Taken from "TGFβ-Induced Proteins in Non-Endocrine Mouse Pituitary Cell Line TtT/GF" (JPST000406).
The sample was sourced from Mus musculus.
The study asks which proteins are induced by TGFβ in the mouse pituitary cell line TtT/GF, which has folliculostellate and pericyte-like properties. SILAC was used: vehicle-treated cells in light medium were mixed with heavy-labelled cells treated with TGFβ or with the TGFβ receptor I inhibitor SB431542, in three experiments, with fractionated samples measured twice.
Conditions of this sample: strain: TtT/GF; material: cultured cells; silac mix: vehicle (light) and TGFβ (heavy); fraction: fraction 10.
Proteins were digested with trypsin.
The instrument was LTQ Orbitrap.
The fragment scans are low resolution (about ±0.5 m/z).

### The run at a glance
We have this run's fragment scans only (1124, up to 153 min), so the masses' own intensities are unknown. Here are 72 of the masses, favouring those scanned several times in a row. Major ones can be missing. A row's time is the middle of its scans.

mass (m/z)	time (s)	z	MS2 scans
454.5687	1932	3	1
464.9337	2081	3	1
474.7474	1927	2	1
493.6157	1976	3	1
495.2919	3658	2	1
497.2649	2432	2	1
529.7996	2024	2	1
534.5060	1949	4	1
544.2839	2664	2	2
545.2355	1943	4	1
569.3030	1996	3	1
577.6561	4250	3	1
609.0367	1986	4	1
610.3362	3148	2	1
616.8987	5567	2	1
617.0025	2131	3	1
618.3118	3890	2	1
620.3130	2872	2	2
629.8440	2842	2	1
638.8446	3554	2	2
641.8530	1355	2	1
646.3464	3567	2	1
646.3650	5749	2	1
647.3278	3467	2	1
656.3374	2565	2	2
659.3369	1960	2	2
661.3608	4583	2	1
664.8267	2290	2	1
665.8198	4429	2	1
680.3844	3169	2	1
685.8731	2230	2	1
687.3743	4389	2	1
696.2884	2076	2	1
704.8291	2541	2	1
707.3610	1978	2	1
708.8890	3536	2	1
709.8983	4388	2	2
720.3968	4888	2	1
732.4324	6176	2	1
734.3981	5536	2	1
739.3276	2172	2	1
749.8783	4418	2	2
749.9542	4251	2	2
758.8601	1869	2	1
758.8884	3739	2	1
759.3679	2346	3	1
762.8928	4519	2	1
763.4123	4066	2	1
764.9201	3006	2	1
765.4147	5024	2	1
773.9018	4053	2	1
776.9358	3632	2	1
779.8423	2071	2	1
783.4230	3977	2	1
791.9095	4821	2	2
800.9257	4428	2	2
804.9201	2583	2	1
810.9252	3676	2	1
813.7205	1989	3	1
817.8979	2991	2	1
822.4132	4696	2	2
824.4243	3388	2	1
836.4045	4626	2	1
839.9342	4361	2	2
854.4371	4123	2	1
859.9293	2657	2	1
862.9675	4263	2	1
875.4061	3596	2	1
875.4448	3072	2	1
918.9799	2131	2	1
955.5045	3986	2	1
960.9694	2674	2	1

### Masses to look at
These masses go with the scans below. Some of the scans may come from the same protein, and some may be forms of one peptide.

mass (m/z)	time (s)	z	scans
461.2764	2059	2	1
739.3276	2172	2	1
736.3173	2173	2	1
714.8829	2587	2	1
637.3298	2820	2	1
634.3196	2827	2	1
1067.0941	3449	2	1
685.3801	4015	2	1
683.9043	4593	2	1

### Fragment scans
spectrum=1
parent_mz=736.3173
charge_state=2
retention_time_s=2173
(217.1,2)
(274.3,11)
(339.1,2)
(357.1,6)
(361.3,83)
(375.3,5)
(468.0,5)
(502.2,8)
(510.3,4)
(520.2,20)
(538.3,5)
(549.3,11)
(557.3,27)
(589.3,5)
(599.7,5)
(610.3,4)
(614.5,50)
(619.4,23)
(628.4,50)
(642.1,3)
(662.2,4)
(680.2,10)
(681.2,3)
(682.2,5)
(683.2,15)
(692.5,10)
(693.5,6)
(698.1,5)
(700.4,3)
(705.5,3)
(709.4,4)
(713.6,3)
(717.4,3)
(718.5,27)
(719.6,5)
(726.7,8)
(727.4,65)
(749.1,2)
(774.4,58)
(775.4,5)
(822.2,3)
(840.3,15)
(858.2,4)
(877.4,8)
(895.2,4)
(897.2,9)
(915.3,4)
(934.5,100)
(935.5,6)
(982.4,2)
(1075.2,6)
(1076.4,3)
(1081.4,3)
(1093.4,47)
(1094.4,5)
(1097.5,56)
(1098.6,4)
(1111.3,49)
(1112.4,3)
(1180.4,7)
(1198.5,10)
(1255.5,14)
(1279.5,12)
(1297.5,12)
Sequences that fit:
  SEGTYC(cam)C(cam)GPVSVR: near certain, 99%
Fragment ions: 217.1: b2+, 274.3: y2+, 357.1: b4-H2O+, 361.3: y3+, 375.3: b4+, 510.3: a5+, 520.2: b5-H2O+, 538.3: b5+, 549.3: y9++, 557.3: y5+, 614.5: y6+, 619.4: y11-H2O++, 628.4: y11++, 680.2: b6-H2O+, 698.1: b6+, 727.4: precursor-H2O++, 774.4: y7+, 775.4: y7+ iso1, 840.3: b7-H2O+, 858.2: b7+, 897.2: b8-H2O+, 915.3: b8+, 934.5: y8+, 935.5: y8+ iso1, 1093.4: b10-H2O+, 1094.4: b10-H2O+ iso1, 1097.5: y9+, 1098.6: y9+ iso1, 1111.3: b10+, 1112.4: b10+ iso1, 1198.5: y10+ or b11+, 1255.5: y11+, 1279.5: b12-H2O+, 1297.5: b12+

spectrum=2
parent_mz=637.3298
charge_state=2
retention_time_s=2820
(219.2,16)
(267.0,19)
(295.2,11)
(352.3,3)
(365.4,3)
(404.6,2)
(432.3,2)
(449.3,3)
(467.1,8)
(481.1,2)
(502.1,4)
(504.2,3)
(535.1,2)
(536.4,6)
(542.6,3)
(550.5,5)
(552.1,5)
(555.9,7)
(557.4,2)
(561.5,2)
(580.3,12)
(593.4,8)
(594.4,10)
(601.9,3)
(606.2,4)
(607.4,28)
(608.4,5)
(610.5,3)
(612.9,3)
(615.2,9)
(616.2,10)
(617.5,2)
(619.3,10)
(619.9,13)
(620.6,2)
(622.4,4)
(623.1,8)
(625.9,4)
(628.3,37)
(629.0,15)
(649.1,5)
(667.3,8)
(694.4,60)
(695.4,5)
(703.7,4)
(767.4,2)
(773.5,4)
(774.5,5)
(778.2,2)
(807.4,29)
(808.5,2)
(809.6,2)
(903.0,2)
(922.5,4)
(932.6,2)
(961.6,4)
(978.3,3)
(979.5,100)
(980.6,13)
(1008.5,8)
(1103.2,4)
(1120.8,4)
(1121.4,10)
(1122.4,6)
Sequences that fit:
  YMGDLSGGQVLK(+6): near certain, 99%
Fragment ions: 267.0: a2+, 295.2: b2+, 365.4: y3+, 467.1: b4+, 550.5: y5+, 555.9: y11++, 580.3: b5+, 607.4: y6+, 608.4: y6+ iso1, 628.3: precursor-H2O++, 667.3: b6+, 694.4: y7+, 695.4: y7+ iso1, 807.4: y8+, 808.5: y8+ iso1, 922.5: y9+, 961.6: y10-H2O+, 979.5: y10+, 980.6: y10+ iso1, 1008.5: b10+, 1121.4: b11+, 1122.4: b11+ iso1

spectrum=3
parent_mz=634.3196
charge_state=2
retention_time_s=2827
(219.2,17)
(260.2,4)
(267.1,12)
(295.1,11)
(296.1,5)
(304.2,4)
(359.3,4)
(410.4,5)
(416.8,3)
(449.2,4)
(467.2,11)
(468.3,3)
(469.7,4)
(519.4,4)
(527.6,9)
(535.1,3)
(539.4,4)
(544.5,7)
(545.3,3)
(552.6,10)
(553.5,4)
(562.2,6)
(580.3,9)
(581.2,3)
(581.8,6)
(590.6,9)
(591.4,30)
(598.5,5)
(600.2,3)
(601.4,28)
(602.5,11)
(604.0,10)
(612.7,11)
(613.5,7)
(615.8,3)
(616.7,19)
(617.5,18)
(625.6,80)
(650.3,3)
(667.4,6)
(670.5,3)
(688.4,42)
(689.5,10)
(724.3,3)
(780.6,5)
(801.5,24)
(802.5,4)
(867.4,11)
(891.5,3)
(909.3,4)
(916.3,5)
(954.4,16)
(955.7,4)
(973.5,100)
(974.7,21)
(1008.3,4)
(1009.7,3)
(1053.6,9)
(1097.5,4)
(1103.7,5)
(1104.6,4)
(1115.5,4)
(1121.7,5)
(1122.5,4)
Relative to scan 2, this peptide measures about 6.02 Da lighter. Recurring here: that scan's b2+, b4+, b5+, b6+, b10+ and b11+. Shifted by that mass: that scan's y3+ to 359.3, y5+ to 544.5, y6+ to 601.4, y7+ to 688.4, y8+ to 801.5.
Sequences that fit:
  YMGDLSGGQVLK: near certain, 99%
Fragment ions: 260.2: y2+, 267.1: a2+, 295.1: b2+, 359.3: y3+, 449.2: b4-H2O+, 467.2: b4+, 468.3: b4+ iso1, 544.5: y5+, 545.3: y5+ iso1, 562.2: b5-H2O+, 580.3: b5+, 581.2: b5+ iso1, 601.4: y6+, 602.5: y6+ iso1, 625.6: precursor-H2O++, 667.4: b6+, 688.4: y7+, 689.5: y7+ iso1, 724.3: b7+, 801.5: y8+, 802.5: y8+ iso1, 891.5: b9-H2O+, 909.3: b9+, 973.5: y10+, 974.7: y10+ iso1, 1008.3: b10+, 1103.7: b11-H2O+, 1121.7: b11+

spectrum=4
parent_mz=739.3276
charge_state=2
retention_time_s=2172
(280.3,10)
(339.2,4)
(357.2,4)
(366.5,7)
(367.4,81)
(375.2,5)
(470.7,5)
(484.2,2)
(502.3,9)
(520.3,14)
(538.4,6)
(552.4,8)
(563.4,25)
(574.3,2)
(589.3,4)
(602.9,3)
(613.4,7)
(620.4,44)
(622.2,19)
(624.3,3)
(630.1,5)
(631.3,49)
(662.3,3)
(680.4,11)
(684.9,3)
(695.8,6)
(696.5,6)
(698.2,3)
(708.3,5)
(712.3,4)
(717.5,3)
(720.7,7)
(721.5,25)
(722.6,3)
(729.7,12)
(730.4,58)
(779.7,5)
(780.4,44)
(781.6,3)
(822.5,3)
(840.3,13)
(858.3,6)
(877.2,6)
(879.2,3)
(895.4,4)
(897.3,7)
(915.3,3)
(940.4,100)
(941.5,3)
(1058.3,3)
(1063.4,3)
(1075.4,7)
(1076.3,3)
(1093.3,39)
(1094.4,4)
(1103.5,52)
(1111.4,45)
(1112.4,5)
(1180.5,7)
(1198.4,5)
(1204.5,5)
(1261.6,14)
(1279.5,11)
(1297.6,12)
Compared with scan 1, the neutral mass is about 6.02 Da heavier. Shared peaks include that scan's b4+, b5+, b6+, b7+, b8+, b10+ and b12+. Moved by the same mass: that scan's y2+ to 280.3, y3+ to 367.4, y5+ to 563.4, y6+ to 620.4, y7+ to 780.4.
Sequences that fit:
  SEGTYC(cam)C(cam)GPVSVR(+6): near certain, 99%
Fragment ions: 280.3: y2+, 357.2: b4-H2O+, 367.4: y3+, 375.2: b4+, 470.7: y8++, 520.3: b5-H2O+, 538.4: b5+, 552.4: y9++, 563.4: y5+, 602.9: y10++, 620.4: y6+, 622.2: y11-H2O++, 631.3: y11++, 680.4: b6-H2O+, 698.2: b6+, 730.4: precursor-H2O++, 780.4: y7+, 781.6: y7+ iso1, 840.3: b7-H2O+, 858.3: b7+, 897.3: b8-H2O+, 915.3: b8+, 940.4: y8+, 941.5: y8+ iso1, 1103.5: y9+, 1111.4: b10+, 1112.4: b10+ iso1, 1180.5: b11-H2O+, 1198.4: b11+, 1204.5: y10+, 1261.6: y11+, 1279.5: b12-H2O+, 1297.6: b12+

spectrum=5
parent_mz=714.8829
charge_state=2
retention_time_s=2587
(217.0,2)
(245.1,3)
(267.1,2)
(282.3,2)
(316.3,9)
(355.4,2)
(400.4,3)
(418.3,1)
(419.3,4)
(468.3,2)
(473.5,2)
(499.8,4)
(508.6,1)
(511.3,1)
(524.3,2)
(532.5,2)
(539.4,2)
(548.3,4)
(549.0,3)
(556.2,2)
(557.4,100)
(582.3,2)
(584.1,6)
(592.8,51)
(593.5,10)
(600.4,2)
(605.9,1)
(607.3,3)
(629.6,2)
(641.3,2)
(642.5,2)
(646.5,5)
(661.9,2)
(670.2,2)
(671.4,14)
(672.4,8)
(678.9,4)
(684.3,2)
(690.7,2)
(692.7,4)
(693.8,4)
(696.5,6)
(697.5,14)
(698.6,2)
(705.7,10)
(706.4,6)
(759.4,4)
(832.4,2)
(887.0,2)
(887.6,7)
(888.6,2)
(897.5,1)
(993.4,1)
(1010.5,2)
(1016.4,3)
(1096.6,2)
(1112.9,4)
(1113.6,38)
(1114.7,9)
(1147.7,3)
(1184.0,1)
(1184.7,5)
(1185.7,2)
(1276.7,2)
Sequences that fit:
  MLAPEGALNIHEK(+6): near certain, 99%
Fragment ions: 245.1: b2+, 282.3: y2+, 316.3: b3+, 419.3: y3+, 499.8: y9-H2O++, 548.3: y10-H2O++, 557.4: y10++, 582.3: b6-NH3+, 592.8: y11++, 646.5: y5+, 670.2: b7+, 705.7: precursor-H2O++, 759.4: y6+, 887.6: y8+, 888.6: y8+ iso1, 897.5: b9+, 1010.5: b10+, 1113.6: y10+, 1114.7: y10+ iso1, 1147.7: b11+, 1184.7: y11+, 1185.7: y11+ iso1, 1276.7: b12+

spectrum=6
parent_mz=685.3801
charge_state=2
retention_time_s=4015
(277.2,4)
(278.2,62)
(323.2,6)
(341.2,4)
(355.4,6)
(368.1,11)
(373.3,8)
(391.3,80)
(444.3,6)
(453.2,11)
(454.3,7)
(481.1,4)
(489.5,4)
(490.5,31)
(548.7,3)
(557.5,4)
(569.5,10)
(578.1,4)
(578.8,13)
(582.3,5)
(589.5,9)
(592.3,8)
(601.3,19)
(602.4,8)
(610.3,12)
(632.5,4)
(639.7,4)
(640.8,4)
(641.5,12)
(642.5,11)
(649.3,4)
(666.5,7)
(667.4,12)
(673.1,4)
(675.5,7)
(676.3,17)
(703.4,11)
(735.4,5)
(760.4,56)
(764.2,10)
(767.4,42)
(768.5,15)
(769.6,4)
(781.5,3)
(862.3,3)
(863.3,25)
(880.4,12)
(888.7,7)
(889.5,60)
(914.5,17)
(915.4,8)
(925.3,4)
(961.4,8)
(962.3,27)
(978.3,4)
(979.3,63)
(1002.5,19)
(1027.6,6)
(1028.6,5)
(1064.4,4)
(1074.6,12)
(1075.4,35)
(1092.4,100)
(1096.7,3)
Sequences that fit:
  YGFIEGNVVIPR(+6): near certain, 99%
Fragment ions: 278.2: y2+, 368.1: b3+, 373.3: y3-H2O+, 391.3: y3+, 453.2: a4+, 481.1: b4+, 490.5: y4+, 582.3: a5+, 589.5: y5+, 592.3: b5-H2O+, 610.3: b5+, 649.3: b6-H2O+, 667.4: b6+, 676.3: precursor-H2O++, 703.4: y6+, 760.4: y7+, 764.2: b7-NH3+, 781.5: b7+, 862.3: b8-H2O+, 863.3: b8-NH3+, 880.4: b8+, 889.5: y8+, 961.4: b9-H2O+, 962.3: b9-NH3+, 979.3: b9+, 1002.5: y9+, 1074.6: b10-H2O+, 1075.4: b10-NH3+, 1092.4: b10+

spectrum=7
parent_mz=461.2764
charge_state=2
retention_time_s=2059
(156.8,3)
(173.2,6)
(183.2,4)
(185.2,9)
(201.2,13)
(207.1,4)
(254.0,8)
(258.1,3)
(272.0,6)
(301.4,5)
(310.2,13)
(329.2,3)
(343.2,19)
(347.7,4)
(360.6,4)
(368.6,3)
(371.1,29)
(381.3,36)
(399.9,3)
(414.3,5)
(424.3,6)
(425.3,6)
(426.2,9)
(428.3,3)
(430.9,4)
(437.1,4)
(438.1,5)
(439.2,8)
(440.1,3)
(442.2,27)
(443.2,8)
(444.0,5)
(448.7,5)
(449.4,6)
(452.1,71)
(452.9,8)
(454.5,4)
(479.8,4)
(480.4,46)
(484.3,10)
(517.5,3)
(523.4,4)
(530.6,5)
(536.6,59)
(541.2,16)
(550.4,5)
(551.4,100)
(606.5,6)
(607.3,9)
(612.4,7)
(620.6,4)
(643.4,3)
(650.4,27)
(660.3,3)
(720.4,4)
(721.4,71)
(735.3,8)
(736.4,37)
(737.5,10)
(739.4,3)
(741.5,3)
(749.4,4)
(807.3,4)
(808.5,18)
Sequences that fit:
  ISAVAVAER(+6): near certain, 99%
Fragment ions: 173.2: a2+, 183.2: b2-H2O+, 201.2: b2+, 254.0: b3-H2O+, 310.2: y2+, 343.2: a4+, 371.1: b4+, 381.3: y3+, 424.3: b5-H2O+, 442.2: b5+, 443.2: b5+ iso1, 452.1: precursor-H2O++, 480.4: y4+, 523.4: b6-H2O+, 541.2: b6+, 551.4: y5+, 612.4: b7+, 650.4: y6+, 721.4: y7+, 741.5: b8+, 808.5: y8+

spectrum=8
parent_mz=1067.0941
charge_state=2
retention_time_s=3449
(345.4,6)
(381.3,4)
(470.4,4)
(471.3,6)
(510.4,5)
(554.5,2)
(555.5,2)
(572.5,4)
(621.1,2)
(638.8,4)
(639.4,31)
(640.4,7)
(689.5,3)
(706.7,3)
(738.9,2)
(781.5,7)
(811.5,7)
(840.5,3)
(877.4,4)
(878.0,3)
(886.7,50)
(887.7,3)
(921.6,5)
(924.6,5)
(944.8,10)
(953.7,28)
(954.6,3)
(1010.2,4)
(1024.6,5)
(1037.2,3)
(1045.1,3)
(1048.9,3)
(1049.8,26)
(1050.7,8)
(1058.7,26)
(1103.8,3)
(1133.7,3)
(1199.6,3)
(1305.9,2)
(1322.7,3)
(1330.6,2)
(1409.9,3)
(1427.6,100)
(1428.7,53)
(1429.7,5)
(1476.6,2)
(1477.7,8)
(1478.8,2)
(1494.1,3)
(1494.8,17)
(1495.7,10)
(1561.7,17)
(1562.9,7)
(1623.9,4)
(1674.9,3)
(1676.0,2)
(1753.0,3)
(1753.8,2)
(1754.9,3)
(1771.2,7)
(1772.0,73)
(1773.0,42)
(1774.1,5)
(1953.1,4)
Sequences that fit:
  NLK(+6)PIK(+6)PMQFLGDEETVR(+6): near certain, 99%
Fragment ions: 345.4: b3-NH3+, 381.3: y3+, 510.4: y4+, 554.5: b5-H2O+, 572.5: b5+, 639.4: y5+, 640.4: y5+ iso1, 689.5: b6-NH3+, 706.7: b6+, 781.5: y13++, 811.5: y7+, 886.7: y15++, 924.6: y8+, 944.8: y16-H2O++, 953.7: y16++, 1010.2: y17++, 1199.6: y10+, 1305.9: b11-NH3+, 1322.7: b11+, 1330.6: y11+, 1427.6: y12+, 1428.7: y12+ iso1, 1494.8: b13+, 1495.7: b13+ iso1, 1561.7: y13+, 1562.9: y13+ iso1, 1623.9: b14+, 1674.9: y14+, 1676.0: y14+ iso1, 1753.0: b15+, 1754.9: y15-NH3+, 1772.0: y15+, 1773.0: y15+ iso1, 1953.1: b17+

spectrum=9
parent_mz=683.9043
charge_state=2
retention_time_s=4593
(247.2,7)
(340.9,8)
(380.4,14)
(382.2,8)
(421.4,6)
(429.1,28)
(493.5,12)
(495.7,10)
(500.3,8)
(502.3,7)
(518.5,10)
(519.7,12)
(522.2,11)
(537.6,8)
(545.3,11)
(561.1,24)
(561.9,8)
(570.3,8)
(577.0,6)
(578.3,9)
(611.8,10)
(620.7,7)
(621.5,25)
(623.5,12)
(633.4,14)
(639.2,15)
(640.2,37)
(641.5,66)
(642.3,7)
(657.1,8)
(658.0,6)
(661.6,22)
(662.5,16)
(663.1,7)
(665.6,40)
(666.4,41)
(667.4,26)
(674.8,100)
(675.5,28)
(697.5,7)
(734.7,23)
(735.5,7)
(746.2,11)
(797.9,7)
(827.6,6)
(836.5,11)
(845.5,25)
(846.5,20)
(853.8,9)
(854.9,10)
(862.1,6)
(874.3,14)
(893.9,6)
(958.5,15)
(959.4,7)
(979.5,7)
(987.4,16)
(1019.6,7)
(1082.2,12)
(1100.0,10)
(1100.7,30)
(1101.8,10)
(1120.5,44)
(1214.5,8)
Sequences that fit:
  FVTGDIIQIINK(+6): near certain, 99%
Fragment ions: 247.2: b2+, 380.4: y3+, 493.5: y4+, 502.3: b5-H2O+, 561.1: y10++, 621.5: y5+, 633.4: b6+, 674.8: precursor-H2O++, 734.7: y6+, 735.5: y6+ iso1, 987.4: b9+, 1019.6: y9+, 1100.7: b10+, 1101.8: b10+ iso1, 1120.5: y10+

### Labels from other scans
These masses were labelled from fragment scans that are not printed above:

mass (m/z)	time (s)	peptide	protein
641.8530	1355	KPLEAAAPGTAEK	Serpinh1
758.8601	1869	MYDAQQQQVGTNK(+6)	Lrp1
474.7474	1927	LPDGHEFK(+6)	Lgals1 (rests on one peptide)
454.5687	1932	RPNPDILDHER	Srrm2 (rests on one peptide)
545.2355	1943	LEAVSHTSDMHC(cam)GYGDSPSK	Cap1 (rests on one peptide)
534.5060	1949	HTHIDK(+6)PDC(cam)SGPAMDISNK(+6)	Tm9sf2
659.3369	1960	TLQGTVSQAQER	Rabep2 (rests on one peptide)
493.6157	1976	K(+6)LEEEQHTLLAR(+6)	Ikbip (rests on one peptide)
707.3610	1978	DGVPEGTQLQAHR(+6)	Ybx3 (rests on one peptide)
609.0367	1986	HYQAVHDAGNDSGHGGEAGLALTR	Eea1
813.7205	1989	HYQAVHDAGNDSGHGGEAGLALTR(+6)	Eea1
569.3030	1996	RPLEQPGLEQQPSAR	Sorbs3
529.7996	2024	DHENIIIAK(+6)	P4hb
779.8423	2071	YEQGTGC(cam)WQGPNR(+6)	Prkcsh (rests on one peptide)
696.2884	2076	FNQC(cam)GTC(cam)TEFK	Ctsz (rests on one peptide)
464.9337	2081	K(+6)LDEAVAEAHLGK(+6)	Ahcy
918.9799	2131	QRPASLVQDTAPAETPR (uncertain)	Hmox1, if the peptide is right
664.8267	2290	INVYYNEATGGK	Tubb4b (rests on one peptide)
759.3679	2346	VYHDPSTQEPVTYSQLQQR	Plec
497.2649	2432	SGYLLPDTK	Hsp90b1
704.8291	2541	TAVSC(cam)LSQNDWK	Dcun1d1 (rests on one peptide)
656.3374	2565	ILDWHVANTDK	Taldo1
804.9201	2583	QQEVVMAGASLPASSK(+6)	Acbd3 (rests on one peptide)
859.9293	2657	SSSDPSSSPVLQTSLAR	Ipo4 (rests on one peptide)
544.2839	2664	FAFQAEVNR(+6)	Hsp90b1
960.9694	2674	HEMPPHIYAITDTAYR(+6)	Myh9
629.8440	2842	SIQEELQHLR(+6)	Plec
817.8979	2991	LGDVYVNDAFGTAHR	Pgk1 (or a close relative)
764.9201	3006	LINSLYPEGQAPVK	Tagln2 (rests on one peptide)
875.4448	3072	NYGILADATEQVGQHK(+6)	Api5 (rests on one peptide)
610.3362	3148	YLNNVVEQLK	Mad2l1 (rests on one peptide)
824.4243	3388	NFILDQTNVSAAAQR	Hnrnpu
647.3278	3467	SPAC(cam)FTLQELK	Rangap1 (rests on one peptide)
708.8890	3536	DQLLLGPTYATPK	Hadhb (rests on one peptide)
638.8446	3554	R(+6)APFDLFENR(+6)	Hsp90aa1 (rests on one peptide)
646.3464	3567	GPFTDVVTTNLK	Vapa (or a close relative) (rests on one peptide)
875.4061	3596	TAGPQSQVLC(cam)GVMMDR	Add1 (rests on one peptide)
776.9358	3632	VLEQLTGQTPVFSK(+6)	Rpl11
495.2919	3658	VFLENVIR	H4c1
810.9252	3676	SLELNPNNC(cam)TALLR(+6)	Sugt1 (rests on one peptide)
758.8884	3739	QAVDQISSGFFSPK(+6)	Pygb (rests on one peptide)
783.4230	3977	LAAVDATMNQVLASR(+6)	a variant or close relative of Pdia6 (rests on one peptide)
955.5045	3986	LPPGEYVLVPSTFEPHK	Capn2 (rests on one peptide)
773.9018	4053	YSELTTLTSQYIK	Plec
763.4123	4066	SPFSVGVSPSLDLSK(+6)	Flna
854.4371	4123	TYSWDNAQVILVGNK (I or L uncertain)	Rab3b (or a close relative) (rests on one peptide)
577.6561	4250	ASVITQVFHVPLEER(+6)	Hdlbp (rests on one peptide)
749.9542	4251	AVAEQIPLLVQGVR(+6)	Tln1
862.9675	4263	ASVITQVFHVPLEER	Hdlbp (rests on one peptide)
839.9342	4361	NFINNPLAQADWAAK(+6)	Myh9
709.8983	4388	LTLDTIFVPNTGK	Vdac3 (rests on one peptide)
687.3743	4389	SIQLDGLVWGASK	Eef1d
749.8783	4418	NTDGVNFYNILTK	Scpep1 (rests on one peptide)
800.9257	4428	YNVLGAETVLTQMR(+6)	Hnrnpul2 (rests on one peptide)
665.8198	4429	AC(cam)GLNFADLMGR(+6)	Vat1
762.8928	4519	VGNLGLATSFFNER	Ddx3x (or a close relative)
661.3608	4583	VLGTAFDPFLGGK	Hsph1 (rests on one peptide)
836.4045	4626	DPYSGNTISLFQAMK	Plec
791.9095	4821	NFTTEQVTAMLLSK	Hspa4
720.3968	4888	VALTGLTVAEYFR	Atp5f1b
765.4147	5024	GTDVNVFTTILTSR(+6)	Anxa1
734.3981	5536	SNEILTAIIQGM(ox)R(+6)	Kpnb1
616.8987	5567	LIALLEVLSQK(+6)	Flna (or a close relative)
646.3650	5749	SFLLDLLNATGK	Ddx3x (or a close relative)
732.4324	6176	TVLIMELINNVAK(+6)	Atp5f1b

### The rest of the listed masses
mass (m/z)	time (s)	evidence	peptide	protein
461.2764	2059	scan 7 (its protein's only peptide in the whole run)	ISAVAVAER(+6)	Dhx9 (rests on one peptide)
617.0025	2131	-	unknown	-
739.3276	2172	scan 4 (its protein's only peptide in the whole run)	SEGTYC(cam)C(cam)GPVSVR(+6)	Tgm2 (rests on one peptide)
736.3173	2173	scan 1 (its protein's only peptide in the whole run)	SEGTYC(cam)C(cam)GPVSVR	Tgm2 (rests on one peptide)
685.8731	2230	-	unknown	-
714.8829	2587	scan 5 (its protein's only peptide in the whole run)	MLAPEGALNIHEK(+6)	Pitpna (rests on one peptide)
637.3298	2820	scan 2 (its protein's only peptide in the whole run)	YMGDLSGGQVLK(+6)	Hmox2 (rests on one peptide)
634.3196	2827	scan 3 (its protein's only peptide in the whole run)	YMGDLSGGQVLK	Hmox2 (rests on one peptide)
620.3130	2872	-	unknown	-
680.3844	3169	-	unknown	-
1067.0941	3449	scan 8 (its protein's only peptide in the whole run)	NLK(+6)PIK(+6)PMQFLGDEETVR(+6)	Pgam1 (rests on one peptide)
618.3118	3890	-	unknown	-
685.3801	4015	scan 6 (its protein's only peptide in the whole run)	YGFIEGNVVIPR(+6)	Cd44 (rests on one peptide)
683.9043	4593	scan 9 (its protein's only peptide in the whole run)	FVTGDIIQIINK(+6)	Mpp1 (rests on one peptide)
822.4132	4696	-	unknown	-